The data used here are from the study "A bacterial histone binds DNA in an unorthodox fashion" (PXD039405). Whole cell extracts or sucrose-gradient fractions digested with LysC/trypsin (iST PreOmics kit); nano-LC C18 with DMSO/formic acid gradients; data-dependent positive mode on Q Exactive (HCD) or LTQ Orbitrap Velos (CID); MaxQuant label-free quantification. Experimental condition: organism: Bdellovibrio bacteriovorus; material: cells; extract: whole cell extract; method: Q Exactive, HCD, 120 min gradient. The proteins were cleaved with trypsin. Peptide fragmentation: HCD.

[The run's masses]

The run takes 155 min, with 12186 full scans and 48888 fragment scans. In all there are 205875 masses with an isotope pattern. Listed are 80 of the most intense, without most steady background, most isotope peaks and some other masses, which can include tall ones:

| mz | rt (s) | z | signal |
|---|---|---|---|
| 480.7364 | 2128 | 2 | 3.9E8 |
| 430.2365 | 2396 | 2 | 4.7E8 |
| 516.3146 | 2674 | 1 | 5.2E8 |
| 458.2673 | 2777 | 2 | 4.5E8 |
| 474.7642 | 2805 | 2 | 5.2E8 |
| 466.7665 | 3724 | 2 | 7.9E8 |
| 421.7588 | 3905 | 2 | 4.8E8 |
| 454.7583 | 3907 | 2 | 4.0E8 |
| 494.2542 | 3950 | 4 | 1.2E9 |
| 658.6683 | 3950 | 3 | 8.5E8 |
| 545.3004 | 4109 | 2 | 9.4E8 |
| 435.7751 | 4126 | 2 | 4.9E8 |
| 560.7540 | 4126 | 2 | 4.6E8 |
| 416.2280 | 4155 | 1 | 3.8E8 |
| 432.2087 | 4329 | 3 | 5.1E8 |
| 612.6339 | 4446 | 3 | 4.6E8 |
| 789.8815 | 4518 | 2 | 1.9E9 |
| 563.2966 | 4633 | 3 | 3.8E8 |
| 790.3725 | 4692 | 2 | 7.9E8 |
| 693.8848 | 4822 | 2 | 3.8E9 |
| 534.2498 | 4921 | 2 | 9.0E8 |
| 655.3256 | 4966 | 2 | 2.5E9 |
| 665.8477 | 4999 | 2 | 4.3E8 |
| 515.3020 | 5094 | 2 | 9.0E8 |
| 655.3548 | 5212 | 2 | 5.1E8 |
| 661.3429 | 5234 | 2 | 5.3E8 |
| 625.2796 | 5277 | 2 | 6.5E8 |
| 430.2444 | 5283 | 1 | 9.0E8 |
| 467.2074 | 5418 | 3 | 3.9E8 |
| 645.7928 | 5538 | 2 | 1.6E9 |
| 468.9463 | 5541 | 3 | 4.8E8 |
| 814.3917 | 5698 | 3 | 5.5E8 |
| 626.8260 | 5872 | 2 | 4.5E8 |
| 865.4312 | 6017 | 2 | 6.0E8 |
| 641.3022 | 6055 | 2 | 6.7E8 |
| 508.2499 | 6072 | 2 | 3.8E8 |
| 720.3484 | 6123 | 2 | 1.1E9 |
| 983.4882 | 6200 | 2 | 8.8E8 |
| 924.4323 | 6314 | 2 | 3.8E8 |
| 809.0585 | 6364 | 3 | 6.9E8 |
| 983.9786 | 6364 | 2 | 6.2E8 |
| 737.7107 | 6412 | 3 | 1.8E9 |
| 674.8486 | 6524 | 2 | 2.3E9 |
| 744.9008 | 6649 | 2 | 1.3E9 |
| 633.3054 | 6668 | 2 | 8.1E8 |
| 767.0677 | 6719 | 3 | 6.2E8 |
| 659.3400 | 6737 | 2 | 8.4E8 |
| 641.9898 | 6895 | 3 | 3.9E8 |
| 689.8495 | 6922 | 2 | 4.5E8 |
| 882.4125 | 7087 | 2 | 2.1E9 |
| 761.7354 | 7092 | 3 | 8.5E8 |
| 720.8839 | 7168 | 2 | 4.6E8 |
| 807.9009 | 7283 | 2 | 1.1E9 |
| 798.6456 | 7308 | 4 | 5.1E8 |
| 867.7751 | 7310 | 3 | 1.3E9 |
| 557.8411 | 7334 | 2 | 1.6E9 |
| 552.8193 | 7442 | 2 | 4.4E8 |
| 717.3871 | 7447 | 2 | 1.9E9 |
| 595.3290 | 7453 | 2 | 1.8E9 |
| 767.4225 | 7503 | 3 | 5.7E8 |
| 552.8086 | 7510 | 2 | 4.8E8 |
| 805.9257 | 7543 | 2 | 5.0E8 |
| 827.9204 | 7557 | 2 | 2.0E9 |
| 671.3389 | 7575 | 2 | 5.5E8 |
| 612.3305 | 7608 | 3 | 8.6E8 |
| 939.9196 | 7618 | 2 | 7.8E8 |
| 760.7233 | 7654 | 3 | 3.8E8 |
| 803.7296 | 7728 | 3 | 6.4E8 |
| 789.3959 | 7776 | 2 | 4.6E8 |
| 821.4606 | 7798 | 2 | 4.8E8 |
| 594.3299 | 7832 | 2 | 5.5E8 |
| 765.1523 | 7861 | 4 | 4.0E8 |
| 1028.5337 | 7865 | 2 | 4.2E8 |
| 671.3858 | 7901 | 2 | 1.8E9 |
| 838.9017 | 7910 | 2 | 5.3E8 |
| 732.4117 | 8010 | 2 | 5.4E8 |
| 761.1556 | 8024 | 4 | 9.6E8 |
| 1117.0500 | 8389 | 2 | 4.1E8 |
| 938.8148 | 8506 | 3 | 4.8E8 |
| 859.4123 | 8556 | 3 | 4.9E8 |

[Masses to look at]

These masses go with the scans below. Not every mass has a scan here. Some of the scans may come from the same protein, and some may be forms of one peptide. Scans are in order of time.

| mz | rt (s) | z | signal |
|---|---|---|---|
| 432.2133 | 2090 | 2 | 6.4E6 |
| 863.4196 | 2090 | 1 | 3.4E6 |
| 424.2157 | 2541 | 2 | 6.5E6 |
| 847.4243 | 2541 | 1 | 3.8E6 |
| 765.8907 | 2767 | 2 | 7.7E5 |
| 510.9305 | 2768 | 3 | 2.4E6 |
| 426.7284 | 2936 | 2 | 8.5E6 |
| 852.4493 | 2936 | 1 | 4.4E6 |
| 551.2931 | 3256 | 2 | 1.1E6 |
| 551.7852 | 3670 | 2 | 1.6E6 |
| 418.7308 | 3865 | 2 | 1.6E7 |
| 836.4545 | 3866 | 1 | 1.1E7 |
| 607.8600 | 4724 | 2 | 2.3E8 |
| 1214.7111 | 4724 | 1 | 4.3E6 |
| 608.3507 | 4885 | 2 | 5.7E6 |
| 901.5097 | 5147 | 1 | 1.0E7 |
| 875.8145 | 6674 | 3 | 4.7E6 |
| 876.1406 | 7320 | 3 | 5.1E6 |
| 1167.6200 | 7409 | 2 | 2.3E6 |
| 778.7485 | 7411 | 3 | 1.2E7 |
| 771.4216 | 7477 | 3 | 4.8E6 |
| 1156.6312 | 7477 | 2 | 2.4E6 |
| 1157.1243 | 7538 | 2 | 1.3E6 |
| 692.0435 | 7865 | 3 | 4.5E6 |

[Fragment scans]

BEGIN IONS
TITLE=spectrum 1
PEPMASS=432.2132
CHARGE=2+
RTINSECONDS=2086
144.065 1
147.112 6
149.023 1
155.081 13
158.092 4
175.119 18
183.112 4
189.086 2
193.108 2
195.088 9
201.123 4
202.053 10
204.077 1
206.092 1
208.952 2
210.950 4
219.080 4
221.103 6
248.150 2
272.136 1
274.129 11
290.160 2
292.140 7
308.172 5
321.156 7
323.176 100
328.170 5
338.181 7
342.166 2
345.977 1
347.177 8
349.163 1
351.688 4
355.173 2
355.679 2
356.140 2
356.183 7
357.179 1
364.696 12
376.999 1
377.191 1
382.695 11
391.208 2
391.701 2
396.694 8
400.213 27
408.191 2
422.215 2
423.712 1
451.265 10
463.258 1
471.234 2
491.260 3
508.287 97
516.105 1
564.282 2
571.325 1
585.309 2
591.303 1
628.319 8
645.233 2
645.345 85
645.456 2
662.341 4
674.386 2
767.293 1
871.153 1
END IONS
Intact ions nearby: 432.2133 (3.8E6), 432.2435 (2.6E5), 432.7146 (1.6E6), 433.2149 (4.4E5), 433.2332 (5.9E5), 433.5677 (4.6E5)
Putative peptide: AM[Oxidation]HGLYR, probability 99%
Source protein: Large ribosomal subunit protein uL6 (rplF, Q6MJ27)
Matched peaks: 175.119 y1, 338.181 y2, 451.265 y3, 508.287 y4, 645.345 y5, 323.176 y5^2+, 396.694 y6^2+, 219.080 b2, 356.140 b3, 158.092 y1-NH3, 321.156 y2-NH3, 491.260 y4-NH3, 628.319 y5-NH3, 364.696 y6-CH4SO^2+, 155.081 b2-CH4SO, 292.140 b3-CH4SO, 349.163 b4-CH4SO, 400.213 parent-CH4SO^2+, 195.088 internal HG, 308.172 internal HGL, 471.234 internal HGLY

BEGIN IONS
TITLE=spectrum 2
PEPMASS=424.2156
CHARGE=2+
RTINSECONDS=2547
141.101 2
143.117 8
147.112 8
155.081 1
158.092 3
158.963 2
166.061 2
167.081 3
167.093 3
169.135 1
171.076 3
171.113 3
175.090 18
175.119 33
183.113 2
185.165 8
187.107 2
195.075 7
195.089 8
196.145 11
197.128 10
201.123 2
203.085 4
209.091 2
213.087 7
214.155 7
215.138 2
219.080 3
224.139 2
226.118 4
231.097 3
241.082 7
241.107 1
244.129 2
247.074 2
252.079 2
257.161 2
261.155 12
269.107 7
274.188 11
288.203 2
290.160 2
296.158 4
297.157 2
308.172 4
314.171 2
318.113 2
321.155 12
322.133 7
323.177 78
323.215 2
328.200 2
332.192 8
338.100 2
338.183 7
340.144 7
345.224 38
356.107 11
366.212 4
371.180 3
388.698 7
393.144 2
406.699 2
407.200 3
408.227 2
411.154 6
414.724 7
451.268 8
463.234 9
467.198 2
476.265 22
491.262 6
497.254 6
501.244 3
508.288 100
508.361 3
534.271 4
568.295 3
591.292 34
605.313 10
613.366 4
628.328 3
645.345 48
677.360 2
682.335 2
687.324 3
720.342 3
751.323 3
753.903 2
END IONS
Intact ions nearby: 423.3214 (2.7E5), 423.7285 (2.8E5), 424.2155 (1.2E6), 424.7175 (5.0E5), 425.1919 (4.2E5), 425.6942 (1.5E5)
Relative to scan 1, this peptide measures about 16.00 Da lighter. Recurring here: scan 1's y1, y2, y3, y4, y5 and y5^2+. Shifted by that mass, divided by the ion's charge: scan 1's b2 to 203.085, b3 to 340.144, y6^2+ to 388.698.
Putative peptide: AMHGLYR, probability 99%
Source protein: Large ribosomal subunit protein uL6 (rplF, Q6MJ27)
Matched peaks: 175.119 y1, 338.183 y2, 451.268 y3, 508.288 y4, 645.345 y5, 323.177 y5^2+, 388.698 y6^2+, 203.085 b2, 340.144 b3, 158.092 y1-NH3, 321.155 y2-NH3, 491.262 y4-NH3, 322.133 b3-H2O, 175.090 a2, 143.117 internal GL-CO, 167.093 internal HG-CO, 171.113 internal GL, 195.089 internal HG, 269.107 internal MH, 308.172 internal HGL

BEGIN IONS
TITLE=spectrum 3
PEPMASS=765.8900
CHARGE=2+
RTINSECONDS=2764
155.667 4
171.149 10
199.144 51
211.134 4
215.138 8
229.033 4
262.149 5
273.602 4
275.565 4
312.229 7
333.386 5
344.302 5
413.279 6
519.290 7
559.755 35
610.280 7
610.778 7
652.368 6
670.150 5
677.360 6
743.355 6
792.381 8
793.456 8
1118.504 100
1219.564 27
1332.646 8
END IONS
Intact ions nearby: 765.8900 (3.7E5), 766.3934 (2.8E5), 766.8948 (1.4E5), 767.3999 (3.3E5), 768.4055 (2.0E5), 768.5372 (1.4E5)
Putative peptide: VVLTPNDDTK[Carbamidomethyl]ESR, probability 70%; alternatively another sequence or form, probability 30%
Source protein: Large ribosomal subunit protein uL6 (rplF, Q6MJ27), if the peptide is right
Matched peaks: 262.149 y2, 677.360 y5, 792.381 y6, 1118.504 y9, 559.755 y9^2+, 1219.564 y10, 610.280 y10^2+, 1332.646 y11, 199.144 b2, 312.229 b3, 413.279 b4, 171.149 a2, 215.138 internal LT, 610.778 y10^2+ isotope

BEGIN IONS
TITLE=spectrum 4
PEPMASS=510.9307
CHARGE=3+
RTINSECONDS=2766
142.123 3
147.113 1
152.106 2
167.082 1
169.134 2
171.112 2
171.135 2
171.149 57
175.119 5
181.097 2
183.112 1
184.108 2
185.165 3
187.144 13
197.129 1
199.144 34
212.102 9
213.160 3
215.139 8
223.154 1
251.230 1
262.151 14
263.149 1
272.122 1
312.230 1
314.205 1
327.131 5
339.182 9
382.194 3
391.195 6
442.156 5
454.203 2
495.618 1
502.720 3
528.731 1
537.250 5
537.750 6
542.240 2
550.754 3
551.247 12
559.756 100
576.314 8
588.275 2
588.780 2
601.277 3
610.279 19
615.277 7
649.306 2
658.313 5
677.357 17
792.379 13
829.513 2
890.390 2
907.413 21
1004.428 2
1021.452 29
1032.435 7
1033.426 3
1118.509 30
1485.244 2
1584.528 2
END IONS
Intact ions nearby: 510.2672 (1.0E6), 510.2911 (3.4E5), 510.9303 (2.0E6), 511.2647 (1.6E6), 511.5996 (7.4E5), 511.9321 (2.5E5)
Putative peptide: VVLTPNDDTK[Carbamidomethyl]ESR, probability 90%
Source protein: Large ribosomal subunit protein uL6 (rplF, Q6MJ27)
Matched peaks: 175.119 y1, 262.151 y2, 391.195 y3, 576.314 y4, 677.357 y5, 339.182 y5^2+, 792.379 y6, 907.413 y7, 454.203 y7^2+, 1021.452 y8, 1118.509 y9, 559.756 y9^2+, 610.279 y10^2+, 199.144 b2, 312.230 b3, 890.390 y7-NH3, 1004.428 y8-NH3, 502.720 y8-NH3^2+, 550.754 y9-H2O^2+, 551.247 y9-NH3^2+, 601.277 y10-H2O^2+, 658.313 y11-NH3^2+, 171.149 a2, 184.108 internal PN-CO, 185.165 internal VL-CO, 187.144 internal LT-CO, 197.129 internal LT-H2O, 212.102 internal PN, 213.160 internal VL, 215.139 internal LT, 314.205 internal VLT, 327.131 internal PND, 442.156 internal PNDD

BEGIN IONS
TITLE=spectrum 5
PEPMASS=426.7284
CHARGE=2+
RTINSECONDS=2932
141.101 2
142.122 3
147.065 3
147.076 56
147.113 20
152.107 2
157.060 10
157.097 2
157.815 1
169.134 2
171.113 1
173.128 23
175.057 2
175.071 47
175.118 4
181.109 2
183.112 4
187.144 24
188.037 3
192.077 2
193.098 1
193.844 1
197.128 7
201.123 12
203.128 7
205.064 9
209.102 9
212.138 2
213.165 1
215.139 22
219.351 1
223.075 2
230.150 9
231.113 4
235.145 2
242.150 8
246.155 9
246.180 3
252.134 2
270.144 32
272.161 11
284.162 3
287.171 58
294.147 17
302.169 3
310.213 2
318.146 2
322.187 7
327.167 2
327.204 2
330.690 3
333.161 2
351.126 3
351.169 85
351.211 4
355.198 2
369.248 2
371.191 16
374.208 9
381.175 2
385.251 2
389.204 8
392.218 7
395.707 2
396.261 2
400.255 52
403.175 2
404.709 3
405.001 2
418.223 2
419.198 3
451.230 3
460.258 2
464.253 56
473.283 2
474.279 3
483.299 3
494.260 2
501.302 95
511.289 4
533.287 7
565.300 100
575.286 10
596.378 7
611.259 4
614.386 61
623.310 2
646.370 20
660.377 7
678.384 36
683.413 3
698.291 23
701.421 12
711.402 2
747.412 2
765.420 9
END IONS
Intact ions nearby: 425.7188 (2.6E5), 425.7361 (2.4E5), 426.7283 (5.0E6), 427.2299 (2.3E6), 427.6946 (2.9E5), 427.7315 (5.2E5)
Putative peptide: SSLTIGM[Oxidation]K, probability 99%
Source protein: Large ribosomal subunit protein uL6 (rplF, Q6MJ27)
Matched peaks: 147.113 y1, 294.147 y2, 351.169 y3, 464.253 y4, 565.300 y5, 678.384 y6, 765.420 y7, 175.071 b2, 389.204 b4, 230.150 y2-CH4SO, 287.171 y3-CH4SO, 333.161 y3-H2O, 400.255 y4-CH4SO, 501.302 y5-CH4SO, 614.386 y6-CH4SO, 660.377 y6-H2O, 330.690 y6-H2O^2+, 701.421 y7-CH4SO, 747.412 y7-H2O, 374.208 y7-H2O^2+, 157.060 b2-H2O, 270.144 b3-H2O, 371.191 b4-H2O, 147.076 a2, 171.113 internal IG, 173.128 internal SL-CO, 183.112 internal SL-H2O, 187.144 internal LT-CO, 197.128 internal LT-H2O, 201.123 internal SL, 205.064 internal GM[Oxidation], 215.139 internal LT, 272.161 internal TIG, 284.162 internal SLT-H2O, 302.169 internal SLT, 318.146 internal IGM[Oxidation], 419.198 internal TIGM[Oxidation]

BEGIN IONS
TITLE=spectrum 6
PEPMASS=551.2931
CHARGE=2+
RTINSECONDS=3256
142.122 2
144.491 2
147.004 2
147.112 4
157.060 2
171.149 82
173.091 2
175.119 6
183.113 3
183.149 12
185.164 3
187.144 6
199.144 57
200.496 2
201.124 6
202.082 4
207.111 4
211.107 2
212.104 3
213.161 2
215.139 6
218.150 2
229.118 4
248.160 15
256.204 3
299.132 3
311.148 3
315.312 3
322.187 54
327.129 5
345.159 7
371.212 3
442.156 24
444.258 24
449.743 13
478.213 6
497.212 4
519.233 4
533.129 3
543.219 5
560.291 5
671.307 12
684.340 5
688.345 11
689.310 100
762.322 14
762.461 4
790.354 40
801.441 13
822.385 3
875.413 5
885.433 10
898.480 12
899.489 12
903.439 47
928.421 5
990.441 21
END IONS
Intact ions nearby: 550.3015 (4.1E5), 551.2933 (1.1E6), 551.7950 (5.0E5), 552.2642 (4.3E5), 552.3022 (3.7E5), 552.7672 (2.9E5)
Relative to scan 4, the neutral mass is about 429.20 Da lighter. The peaks in common include scan 4's b2. Moved by the same mass, divided by the ion's charge: scan 4's y4 to 147.112 (y1 here), y5 to 248.160 (y2 here), y7 to 478.213 (y4 here), y9 to 689.310 (y6 here), y9^2+ to 345.159 (y6^2+ here).
Putative peptide: VVLTPNDDTK, probability 99%
Source protein: Large ribosomal subunit protein uL6 (rplF, Q6MJ27)
Matched peaks: 147.112 y1, 248.160 y2, 478.213 y4, 689.310 y6, 345.159 y6^2+, 790.354 y7, 903.439 y8, 199.144 b2, 885.433 y8-H2O, 171.149 a2, 185.164 internal VL-CO, 187.144 internal LT-CO, 212.104 internal PN, 213.161 internal VL, 215.139 internal LT, 327.129 internal PND, 442.156 internal PNDD

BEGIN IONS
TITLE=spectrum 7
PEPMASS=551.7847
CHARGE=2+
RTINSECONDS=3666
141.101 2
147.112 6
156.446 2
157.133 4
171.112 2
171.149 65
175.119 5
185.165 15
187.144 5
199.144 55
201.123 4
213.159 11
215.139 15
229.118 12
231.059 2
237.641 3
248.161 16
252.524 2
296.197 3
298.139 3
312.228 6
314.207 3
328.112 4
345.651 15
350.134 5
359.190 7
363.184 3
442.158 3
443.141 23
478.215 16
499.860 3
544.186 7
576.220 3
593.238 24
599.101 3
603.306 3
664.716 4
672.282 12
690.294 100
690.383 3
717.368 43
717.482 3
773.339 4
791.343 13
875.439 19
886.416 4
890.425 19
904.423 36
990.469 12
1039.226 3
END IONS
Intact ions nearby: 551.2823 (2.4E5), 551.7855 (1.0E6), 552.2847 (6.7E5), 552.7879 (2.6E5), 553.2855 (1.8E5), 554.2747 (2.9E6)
Relative to scan 6, the neutral mass is about 0.98 Da heavier. The peaks in common include scan 6's b2, y1, y2 and y4. Shifted by that mass, divided by the ion's charge: scan 6's y6 to 690.294, y6^2+ to 345.651, y7 to 791.343, y8 to 904.423.
Putative peptide: VVLTPN[Deamidated]DDTK, probability 99%
Source protein: Large ribosomal subunit protein uL6 (rplF, Q6MJ27)
Matched peaks: 147.112 y1, 248.161 y2, 363.184 y3, 478.215 y4, 593.238 y5, 690.294 y6, 345.651 y6^2+, 791.343 y7, 904.423 y8, 199.144 b2, 312.228 b3, 576.220 y5-NH3, 672.282 y6-H2O, 773.339 y7-H2O, 886.416 y8-H2O, 171.149 a2, 185.165 internal VL-CO, 187.144 internal LT-CO, 213.159 internal VL, 215.139 internal LT, 231.059 internal N[Deamidated]D, 296.197 internal VLT-H2O, 314.207 internal VLT, 328.112 internal PN[Deamidated]D, 443.141 internal PN[Deamidated]DD, 544.186 internal PN[Deamidated]DDT

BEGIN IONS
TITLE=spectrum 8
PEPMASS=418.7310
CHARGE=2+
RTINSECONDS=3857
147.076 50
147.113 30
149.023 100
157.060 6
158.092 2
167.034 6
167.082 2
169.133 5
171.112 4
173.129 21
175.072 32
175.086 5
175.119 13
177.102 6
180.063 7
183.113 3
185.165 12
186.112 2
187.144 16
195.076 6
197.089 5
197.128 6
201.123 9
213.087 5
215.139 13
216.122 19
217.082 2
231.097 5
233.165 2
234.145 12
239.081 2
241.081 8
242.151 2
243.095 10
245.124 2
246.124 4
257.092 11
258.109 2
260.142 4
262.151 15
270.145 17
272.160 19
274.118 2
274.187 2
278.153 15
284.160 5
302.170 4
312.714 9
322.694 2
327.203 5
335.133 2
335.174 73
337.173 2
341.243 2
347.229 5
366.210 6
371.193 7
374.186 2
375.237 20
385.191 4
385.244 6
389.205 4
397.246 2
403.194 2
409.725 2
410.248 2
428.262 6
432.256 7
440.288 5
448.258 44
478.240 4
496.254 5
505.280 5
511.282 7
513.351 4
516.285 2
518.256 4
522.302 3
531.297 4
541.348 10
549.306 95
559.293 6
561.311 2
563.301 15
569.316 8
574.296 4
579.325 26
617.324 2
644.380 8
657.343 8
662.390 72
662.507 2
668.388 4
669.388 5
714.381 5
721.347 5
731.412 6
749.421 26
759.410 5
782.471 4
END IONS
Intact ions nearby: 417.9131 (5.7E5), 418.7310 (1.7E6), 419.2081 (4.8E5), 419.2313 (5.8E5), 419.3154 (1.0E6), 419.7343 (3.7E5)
Relative to scan 5, this peptide measures about 15.99 Da lighter. The peaks in common include that scan's b2, b4 and y1. Shifted by that mass: scan 5's y2 to 278.153, y3 to 335.174, y4 to 448.258, y5 to 549.306, y6 to 662.390.
Putative peptide: SSLTIGMK, probability 99%
Source protein: Large ribosomal subunit protein uL6 (rplF, Q6MJ27)
Matched peaks: 147.113 y1, 278.153 y2, 335.174 y3, 448.258 y4, 549.306 y5, 662.390 y6, 749.421 y7, 175.072 b2, 389.205 b4, 260.142 y2-H2O, 216.122 y4-NH3^2+, 531.297 y5-H2O, 644.380 y6-H2O, 322.694 y6-H2O^2+, 731.412 y7-H2O, 366.210 y7-H2O^2+, 157.060 b2-H2O, 270.145 b3-H2O, 371.193 b4-H2O, 147.076 a2, 409.725 parent-H2O^2+, 171.112 internal IG, 173.129 internal SL-CO, 183.113 internal SL-H2O, 187.144 internal LT-CO, 197.128 internal LT-H2O, 201.123 internal SL, 215.139 internal LT, 272.160 internal TIG, 284.160 internal SLT-H2O, 302.170 internal SLT, 385.244 internal LTIG

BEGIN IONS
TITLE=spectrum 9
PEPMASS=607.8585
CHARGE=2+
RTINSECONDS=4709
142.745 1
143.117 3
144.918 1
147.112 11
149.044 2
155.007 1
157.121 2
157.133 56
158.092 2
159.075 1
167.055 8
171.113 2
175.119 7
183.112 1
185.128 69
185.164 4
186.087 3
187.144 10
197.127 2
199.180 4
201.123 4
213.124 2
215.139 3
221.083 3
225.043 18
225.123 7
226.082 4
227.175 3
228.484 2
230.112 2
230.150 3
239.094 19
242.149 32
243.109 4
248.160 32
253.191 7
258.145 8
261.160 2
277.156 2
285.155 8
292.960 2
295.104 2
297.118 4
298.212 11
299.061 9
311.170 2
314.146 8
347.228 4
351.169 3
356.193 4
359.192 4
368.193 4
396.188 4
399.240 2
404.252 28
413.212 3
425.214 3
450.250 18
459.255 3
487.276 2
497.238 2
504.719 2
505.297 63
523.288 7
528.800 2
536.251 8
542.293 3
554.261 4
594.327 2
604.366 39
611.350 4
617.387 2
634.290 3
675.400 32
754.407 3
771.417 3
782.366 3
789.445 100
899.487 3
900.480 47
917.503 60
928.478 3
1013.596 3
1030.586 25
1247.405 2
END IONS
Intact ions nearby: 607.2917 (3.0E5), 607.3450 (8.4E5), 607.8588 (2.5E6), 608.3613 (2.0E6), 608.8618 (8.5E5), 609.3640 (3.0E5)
Putative peptide: ALIQNAVTGVTK, probability 99%
Source protein: Large ribosomal subunit protein uL6 (rplF, Q6MJ27)
Matched peaks: 147.112 y1, 248.160 y2, 347.228 y3, 404.252 y4, 505.297 y5, 604.366 y6, 675.400 y7, 789.445 y8, 917.503 y9, 459.255 y9^2+, 1030.586 y10, 185.128 b2, 298.212 b3, 611.350 b6, 230.150 y2-H2O, 899.487 y9-H2O, 900.480 y9-NH3, 450.250 y9-H2O^2+, 523.288 b5-NH3, 594.327 b6-NH3, 157.133 a2, 143.117 internal AV-CO, 158.092 internal NA-CO, 159.075 internal TG, 171.113 internal AV, 183.112 internal VT-H2O, 186.087 internal NA, 199.180 internal LI-CO, 201.123 internal VT, 227.175 internal LI, 242.149 internal IQ, 243.109 internal QN, 258.145 internal VTG, 285.155 internal NAV, 314.146 internal QNA, 356.193 internal IQN, 359.192 internal TGVT, 413.212 internal QNAV

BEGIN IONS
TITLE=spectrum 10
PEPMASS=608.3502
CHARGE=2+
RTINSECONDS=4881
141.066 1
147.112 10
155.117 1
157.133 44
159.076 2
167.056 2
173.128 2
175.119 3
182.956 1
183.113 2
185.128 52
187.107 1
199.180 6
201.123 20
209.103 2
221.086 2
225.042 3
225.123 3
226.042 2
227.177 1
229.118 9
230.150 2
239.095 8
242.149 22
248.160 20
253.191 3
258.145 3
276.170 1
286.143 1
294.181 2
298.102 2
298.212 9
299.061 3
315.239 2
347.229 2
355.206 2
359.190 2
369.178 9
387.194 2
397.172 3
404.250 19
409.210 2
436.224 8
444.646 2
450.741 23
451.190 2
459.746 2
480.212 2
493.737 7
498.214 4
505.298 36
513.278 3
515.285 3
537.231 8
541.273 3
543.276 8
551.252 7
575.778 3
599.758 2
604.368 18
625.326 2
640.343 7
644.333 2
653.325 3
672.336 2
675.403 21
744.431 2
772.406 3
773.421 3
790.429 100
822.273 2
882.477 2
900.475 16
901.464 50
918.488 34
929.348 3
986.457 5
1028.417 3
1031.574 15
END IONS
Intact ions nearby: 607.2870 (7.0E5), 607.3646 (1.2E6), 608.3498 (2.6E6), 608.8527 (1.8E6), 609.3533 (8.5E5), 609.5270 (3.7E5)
Relative to scan 9, this peptide measures about 0.98 Da heavier. The peaks in common include that scan's b3, y1, y2, y3, y4, y5, y6 and y7. Shifted by that mass, divided by the ion's charge: scan 9's y8 to 790.429, y9 to 918.488, y9^2+ to 459.746, y10 to 1031.574.
Putative peptide: ALIQN[Deamidated]AVTGVTK, probability 99%
Source protein: Large ribosomal subunit protein uL6 (rplF, Q6MJ27)
Matched peaks: 147.112 y1, 248.160 y2, 347.229 y3, 404.250 y4, 505.298 y5, 604.368 y6, 675.403 y7, 790.429 y8, 918.488 y9, 459.746 y9^2+, 1031.574 y10, 185.128 b2, 298.212 b3, 230.150 y2-H2O, 900.475 y9-H2O, 901.464 y9-NH3, 450.741 y9-H2O^2+, 157.133 a2, 141.066 internal TG-H2O, 159.076 internal TG, 173.128 internal VT-CO, 183.113 internal VT-H2O, 199.180 internal LI-CO, 201.123 internal VT, 227.177 internal LI, 242.149 internal IQ, 258.145 internal VTG, 359.190 internal TGVT

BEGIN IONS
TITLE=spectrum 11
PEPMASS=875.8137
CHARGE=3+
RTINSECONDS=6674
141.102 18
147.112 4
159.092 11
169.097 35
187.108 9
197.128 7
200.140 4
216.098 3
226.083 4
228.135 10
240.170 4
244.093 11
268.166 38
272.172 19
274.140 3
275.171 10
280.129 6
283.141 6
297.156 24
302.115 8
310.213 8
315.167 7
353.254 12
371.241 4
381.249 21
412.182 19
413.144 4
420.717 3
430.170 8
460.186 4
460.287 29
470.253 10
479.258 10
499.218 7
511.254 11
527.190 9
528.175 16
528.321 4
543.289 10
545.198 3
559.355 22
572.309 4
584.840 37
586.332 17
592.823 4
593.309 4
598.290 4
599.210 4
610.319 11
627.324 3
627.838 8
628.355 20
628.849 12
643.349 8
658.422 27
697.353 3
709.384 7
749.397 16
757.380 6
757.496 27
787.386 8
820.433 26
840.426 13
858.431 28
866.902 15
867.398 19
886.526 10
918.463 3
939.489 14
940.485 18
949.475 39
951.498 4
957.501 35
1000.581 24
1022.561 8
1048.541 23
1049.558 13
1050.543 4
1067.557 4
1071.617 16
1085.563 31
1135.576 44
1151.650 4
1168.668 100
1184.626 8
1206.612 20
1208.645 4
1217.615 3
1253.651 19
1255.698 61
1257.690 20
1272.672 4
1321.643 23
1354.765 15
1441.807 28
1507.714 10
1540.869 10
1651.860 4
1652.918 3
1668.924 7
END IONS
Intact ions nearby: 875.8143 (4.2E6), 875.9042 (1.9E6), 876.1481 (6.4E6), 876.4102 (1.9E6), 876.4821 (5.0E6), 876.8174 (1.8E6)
Putative peptide: APVIFDNTVQVSVSPANEVVVK[Carbamidomethyl]GAK, probability 65%; alternatively PAVIFDNTVQVSVSPANEVVVK[Carbamidomethyl]GAK, probability 5%; alternatively another sequence or form, probability 30%
The order of two neighbouring residues is in doubt.
Source protein: Large ribosomal subunit protein uL6 (rplF, Q6MJ27), if the peptide is right
Matched peaks (top candidate): 147.112 y1, 275.171 y3, 460.287 y4, 559.355 y5, 658.422 y6, 757.496 y7, 886.526 y8, 1000.581 y9, 1071.617 y10, 1168.668 y11, 584.840 y11^2+, 1255.698 y12, 628.355 y12^2+, 1354.765 y13, 1441.807 y14, 1540.869 y15, 1668.924 y16, 1049.558 y20^2+, 169.097 b2, 268.166 b3, 381.249 b4, 528.321 b5, 643.349 b6, 757.380 b7, 858.431 b8, 957.501 b9, 1085.563 b10, 1184.626 b11, 200.140 y2-H2O, 1151.650 y11-NH3, 840.426 b8-H2O, 939.489 b9-H2O, 940.485 b9-NH3, 1067.557 b10-H2O, 1253.651 b12-H2O, 141.102 a2, 240.170 a3, 353.254 a4, 187.108 internal VS, 197.128 internal PV, 216.098 internal NT, 226.083 internal NE-H2O, 228.135 internal VQ, 244.093 internal NE, 274.140 internal SVS, 283.141 internal PAN, 297.156 internal NTV-H2O, 310.213 internal PVI, 315.167 internal NTV, 412.182 internal PANE, 511.254 internal PANEV, 572.309 internal PVIFD, 610.319 internal PANEVV

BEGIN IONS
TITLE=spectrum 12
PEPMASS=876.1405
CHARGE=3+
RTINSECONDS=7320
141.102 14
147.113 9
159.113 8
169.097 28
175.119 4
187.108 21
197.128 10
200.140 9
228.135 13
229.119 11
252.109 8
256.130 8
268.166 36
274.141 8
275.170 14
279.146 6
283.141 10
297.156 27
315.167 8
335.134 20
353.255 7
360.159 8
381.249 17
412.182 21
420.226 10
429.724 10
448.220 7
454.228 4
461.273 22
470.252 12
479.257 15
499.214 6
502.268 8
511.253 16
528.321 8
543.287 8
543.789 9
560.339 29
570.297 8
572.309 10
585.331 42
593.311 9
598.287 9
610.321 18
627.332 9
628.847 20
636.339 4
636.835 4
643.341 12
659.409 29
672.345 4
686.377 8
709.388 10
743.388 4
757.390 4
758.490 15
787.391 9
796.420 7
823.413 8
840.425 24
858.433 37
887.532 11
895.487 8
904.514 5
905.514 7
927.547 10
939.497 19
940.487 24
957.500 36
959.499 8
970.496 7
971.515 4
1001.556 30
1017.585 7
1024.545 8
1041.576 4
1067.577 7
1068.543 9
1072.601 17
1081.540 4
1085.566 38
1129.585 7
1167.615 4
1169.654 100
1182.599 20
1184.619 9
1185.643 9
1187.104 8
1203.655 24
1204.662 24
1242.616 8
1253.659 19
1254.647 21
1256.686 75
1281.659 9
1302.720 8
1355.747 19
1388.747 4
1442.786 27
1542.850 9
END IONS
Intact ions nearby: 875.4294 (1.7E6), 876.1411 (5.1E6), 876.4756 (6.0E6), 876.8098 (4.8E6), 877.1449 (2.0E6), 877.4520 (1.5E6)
Putative peptide: PAVIFDNTVQVSVSPANEVVVK[Carboxymethyl]GAK, probability 40%; alternatively APVIFDNTVQVSVSPANEVVVK[Carboxymethyl]GAK, probability 35%; alternatively another sequence or form, probability 25%
The order of two neighbouring residues is in doubt.
Matched peaks (top candidate): 147.113 y1, 275.170 y3, 461.273 y4, 560.339 y5, 659.409 y6, 887.532 y8, 1001.556 y9, 1072.601 y10, 1169.654 y11, 585.331 y11^2+, 1256.686 y12, 628.847 y12^2+, 1355.747 y13, 1442.786 y14, 169.097 b2, 268.166 b3, 381.249 b4, 528.321 b5, 643.341 b6, 757.390 b7, 858.433 b8, 957.500 b9, 1085.566 b10, 1184.619 b11, 200.140 y2-H2O, 840.425 b8-H2O, 939.497 b9-H2O, 940.487 b9-NH3, 1068.543 b10-NH3, 1167.615 b11-NH3, 1253.659 b12-H2O, 1254.647 b12-NH3, 141.102 a2, 353.255 a4, 159.113 internal VS-CO, 187.108 internal VS, 228.135 internal VQ, 229.119 internal EV, 256.130 internal SPA, 274.141 internal SVS, 283.141 internal PAN, 297.156 internal NTV-H2O, 315.167 internal NTV, 412.182 internal PANE, 511.253 internal PANEV, 610.321 internal PANEVV

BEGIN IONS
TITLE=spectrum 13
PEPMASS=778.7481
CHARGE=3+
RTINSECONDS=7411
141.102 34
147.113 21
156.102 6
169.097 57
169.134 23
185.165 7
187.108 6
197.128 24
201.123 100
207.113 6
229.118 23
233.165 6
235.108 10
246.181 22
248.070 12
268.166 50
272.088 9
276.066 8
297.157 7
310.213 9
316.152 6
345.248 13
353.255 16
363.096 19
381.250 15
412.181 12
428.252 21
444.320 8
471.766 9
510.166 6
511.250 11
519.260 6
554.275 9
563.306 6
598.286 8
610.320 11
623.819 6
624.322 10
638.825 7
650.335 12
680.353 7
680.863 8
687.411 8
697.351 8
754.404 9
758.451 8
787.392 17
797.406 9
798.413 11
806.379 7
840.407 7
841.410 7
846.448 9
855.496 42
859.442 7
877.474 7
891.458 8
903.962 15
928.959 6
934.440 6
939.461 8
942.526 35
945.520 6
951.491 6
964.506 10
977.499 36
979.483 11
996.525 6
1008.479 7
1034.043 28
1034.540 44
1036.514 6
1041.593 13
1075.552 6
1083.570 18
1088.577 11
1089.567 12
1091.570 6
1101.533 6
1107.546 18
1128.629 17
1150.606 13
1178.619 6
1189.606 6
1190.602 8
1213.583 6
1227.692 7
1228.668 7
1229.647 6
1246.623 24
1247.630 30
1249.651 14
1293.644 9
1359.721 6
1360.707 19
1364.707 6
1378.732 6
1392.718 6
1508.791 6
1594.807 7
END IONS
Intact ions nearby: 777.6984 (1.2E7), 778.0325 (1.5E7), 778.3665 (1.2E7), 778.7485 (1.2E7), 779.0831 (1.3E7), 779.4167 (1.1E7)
Putative peptide: APVIFDNTVQVSVSPANEVVVK with a sodium ion in place of a proton (+21.982 Da) (unlocalised), probability 90%
Source protein: Large ribosomal subunit protein uL6 (rplF, Q6MJ27)
Matched peaks: 147.113 y1, 246.181 y2, 345.248 y3, 444.320 y4, 687.411 y6, 758.451 y7, 855.496 y8, 428.252 y8^2+, 942.526 y9, 471.766 y9^2+, 1041.593 y10, 1128.629 y11, 1227.692 y12, 903.962 y17^2+, 977.499 y18^2+, 1034.043 y19^2+, 1083.570 y20^2+, 169.097 b2, 268.166 b3, 381.250 b4, 979.483 b9, 1107.546 b10, 1293.644 b12, 1392.718 b13, 141.102 a2, 353.255 a4, 951.491 a9, 310.213 internal PVI, 412.181 internal PANE, 511.250 internal PANEV, 610.320 internal PANEVV, 1034.540 y19^2+ isotope

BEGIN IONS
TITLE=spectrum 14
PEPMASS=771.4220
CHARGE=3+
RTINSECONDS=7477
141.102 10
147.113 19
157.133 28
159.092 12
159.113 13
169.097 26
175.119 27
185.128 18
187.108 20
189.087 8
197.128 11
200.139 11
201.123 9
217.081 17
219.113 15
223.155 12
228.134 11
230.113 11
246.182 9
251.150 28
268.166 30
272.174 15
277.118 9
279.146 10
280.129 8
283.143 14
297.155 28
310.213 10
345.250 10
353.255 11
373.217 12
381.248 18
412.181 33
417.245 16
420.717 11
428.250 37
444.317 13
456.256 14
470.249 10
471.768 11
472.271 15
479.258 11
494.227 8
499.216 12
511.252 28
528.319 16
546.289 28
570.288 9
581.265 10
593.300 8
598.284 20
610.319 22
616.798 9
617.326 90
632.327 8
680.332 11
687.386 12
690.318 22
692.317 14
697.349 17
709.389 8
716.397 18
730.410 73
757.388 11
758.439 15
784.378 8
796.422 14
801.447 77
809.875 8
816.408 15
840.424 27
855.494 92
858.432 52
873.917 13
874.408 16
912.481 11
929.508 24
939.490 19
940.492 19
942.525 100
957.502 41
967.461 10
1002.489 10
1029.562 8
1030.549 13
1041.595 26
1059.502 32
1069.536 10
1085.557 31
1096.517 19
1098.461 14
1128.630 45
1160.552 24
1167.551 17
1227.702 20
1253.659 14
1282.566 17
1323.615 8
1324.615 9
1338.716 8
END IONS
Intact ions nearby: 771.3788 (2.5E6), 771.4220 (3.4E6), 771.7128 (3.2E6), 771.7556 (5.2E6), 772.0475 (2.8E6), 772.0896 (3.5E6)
Against scan 13, this peptide measures about 21.98 Da lighter. Recurring here: that scan's y7, y8, y8^2+, y9, y9^2+, y10, y11 and y12. Shifted by that mass: that scan's b9 to 957.502, b10 to 1085.557.
Putative peptide: APVIFDNTVQVSVSPANEVVVK, probability 99%
Source protein: Large ribosomal subunit protein uL6 (rplF, Q6MJ27)
Matched peaks: 147.113 y1, 246.182 y2, 345.250 y3, 444.317 y4, 758.439 y7, 855.494 y8, 428.250 y8^2+, 942.525 y9, 471.768 y9^2+, 1041.595 y10, 1128.630 y11, 1227.702 y12, 169.097 b2, 268.166 b3, 381.248 b4, 528.319 b5, 757.388 b7, 858.432 b8, 957.502 b9, 1085.557 b10, 1338.716 y13-NH3, 840.424 b8-H2O, 939.490 b9-H2O, 1253.659 b12-H2O, 141.102 a2, 353.255 a4, 929.508 a9, 283.143 internal PAN, 310.213 internal PVI, 412.181 internal PANE, 511.252 internal PANEV, 610.319 internal PANEVV, 940.492 b9-H2O isotope

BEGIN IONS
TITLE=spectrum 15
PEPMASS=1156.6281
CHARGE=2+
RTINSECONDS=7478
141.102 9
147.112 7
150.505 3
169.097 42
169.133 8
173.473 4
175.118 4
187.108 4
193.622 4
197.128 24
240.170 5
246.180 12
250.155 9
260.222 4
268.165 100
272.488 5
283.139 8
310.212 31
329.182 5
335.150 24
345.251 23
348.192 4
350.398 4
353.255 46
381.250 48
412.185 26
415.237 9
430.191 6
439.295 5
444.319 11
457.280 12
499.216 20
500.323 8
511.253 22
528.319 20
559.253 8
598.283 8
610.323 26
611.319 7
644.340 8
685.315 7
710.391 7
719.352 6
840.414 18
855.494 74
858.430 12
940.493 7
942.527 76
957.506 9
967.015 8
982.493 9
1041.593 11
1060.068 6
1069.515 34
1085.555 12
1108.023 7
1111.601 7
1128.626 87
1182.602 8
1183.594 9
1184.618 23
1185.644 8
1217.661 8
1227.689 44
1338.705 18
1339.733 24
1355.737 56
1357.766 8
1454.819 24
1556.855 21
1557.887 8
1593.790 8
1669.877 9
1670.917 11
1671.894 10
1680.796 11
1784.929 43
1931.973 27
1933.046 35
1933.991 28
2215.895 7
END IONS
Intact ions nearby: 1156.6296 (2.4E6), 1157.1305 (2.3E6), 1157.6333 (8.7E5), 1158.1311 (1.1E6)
Same neutral mass as scan 14, in a different charge state and at about the same time. Recurring here: scan 14's y2, y3, y4, y8, y9, y10, y11 and y12.
Putative peptide: APVIFDNTVQVSVSPANEVVVK, probability 99%
Source protein: Large ribosomal subunit protein uL6 (rplF, Q6MJ27)
Matched peaks: 147.112 y1, 246.180 y2, 345.251 y3, 444.319 y4, 855.494 y8, 942.527 y9, 1041.593 y10, 1128.626 y11, 1227.689 y12, 1355.737 y13, 1454.819 y14, 1784.929 y17, 1931.973 y18, 169.097 b2, 268.165 b3, 381.250 b4, 528.319 b5, 858.430 b8, 957.506 b9, 1085.555 b10, 1184.618 b11, 1111.601 y11-NH3, 1338.705 y13-NH3, 250.155 b3-H2O, 840.414 b8-H2O, 940.493 b9-NH3, 141.102 a2, 240.170 a3, 353.255 a4, 500.323 a5, 169.133 internal PV-CO, 187.108 internal VS, 197.128 internal PV, 283.139 internal PAN, 310.212 internal PVI, 329.182 internal TVQ, 412.185 internal PANE, 430.191 internal DNTV, 457.280 internal PVIF, 511.253 internal PANEV, 610.323 internal PANEVV

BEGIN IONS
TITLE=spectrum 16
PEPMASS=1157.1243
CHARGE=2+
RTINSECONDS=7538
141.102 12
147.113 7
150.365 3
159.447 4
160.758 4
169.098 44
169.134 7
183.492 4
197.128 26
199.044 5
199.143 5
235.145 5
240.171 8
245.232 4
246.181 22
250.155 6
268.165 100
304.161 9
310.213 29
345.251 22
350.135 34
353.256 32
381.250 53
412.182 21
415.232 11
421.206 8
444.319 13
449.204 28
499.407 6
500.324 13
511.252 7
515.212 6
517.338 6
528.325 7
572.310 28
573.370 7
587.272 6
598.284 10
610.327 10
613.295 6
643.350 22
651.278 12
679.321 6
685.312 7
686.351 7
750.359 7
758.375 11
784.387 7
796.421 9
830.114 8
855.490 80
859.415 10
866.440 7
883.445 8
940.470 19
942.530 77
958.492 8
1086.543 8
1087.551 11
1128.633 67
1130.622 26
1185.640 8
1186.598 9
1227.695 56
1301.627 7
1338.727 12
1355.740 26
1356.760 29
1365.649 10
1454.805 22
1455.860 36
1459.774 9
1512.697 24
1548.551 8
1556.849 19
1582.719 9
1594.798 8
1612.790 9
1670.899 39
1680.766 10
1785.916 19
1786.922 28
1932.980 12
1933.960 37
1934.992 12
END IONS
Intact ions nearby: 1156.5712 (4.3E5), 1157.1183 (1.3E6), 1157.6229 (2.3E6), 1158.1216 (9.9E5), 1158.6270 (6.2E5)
Compared with scan 14, the neutral mass is about 0.99 Da heavier. Recurring here: scan 14's y1, y2, y3, y4, y8, y9, y11 and y12. Shifted by that mass: scan 14's b7 to 758.375, b8 to 859.415, b9 to 958.492, b10 to 1086.543.
Putative peptide: APVIFDN[Deamidated]TVQVSVSPANEVVVK, probability 98%
Source protein: Large ribosomal subunit protein uL6 (rplF, Q6MJ27)
Matched peaks: 147.113 y1, 246.181 y2, 345.251 y3, 444.319 y4, 573.370 y5, 855.490 y8, 942.530 y9, 1128.633 y11, 1227.695 y12, 1355.740 y13, 1454.805 y14, 1670.899 y16, 1785.916 y17, 1932.980 y18, 169.098 b2, 268.165 b3, 381.250 b4, 528.325 b5, 643.350 b6, 758.375 b7, 859.415 b8, 958.492 b9, 1086.543 b10, 1338.727 y13-NH3, 250.155 b3-H2O, 940.470 b9-H2O, 141.102 a2, 240.171 a3, 353.256 a4, 500.324 a5, 169.134 internal PV-CO, 197.128 internal PV, 199.143 internal VV, 310.213 internal PVI, 412.182 internal PANE, 511.252 internal PANEV, 572.310 internal PVIFD, 1087.551 b10 isotope, 1786.922 y17 isotope

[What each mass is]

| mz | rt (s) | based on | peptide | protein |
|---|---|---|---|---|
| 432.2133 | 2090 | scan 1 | AM[Oxidation]HGLYR | rplF |
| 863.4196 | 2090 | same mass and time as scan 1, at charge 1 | AM[Oxidation]HGLYR | rplF |
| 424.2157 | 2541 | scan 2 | AMHGLYR | rplF |
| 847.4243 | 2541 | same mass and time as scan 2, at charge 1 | AMHGLYR | rplF |
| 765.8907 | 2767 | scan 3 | VVLTPNDDTK[Carbamidomethyl]ESR (uncertain) | rplF, if the peptide is right |
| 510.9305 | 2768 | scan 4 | VVLTPNDDTK[Carbamidomethyl]ESR | rplF |
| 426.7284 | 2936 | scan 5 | SSLTIGM[Oxidation]K | rplF |
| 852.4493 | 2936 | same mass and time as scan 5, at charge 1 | SSLTIGM[Oxidation]K | rplF |
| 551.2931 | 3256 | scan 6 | VVLTPNDDTK | rplF |
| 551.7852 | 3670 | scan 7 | VVLTPN[Deamidated]DDTK | rplF |
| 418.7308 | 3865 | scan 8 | SSLTIGMK | rplF |
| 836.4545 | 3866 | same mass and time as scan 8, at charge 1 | SSLTIGMK | rplF |
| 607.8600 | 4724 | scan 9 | ALIQNAVTGVTK | rplF |
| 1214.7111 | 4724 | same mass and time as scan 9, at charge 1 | ALIQNAVTGVTK | rplF |
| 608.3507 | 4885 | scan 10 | ALIQN[Deamidated]AVTGVTK | rplF |
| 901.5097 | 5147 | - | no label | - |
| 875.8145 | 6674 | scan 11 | APVIFDNTVQVSVSPANEVVVK[Carbamidomethyl]GAK (uncertain) | rplF, if the peptide is right |
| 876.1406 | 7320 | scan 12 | PAVIFDNTVQVSVSPANEVVVK[Carboxymethyl]GAK (only a guess) | - |
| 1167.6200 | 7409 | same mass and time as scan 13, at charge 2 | APVIFDNTVQVSVSPANEVVVK with a sodium ion in place of a proton (+21.982 Da) (unlocalised) | rplF |
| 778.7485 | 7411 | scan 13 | APVIFDNTVQVSVSPANEVVVK plus a sodium ion in place of a proton (+21.982 Da), site not determined | rplF |
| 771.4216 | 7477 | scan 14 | APVIFDNTVQVSVSPANEVVVK | rplF |
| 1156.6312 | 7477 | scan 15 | APVIFDNTVQVSVSPANEVVVK | rplF |
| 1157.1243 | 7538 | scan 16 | APVIFDN[Deamidated]TVQVSVSPANEVVVK | rplF |
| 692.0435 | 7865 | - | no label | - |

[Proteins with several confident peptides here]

- Scans 1, 2, 4, 5, 6, 7, 8, 9, 10, 13, 14, 15 and 16: 6 peptides of Large ribosomal subunit protein uL6 (rplF, Q6MJ27). These scans cover residues 7-28, 32-39 and 51-82 of its 180 residues. Scans 3 and 11 may belong here too.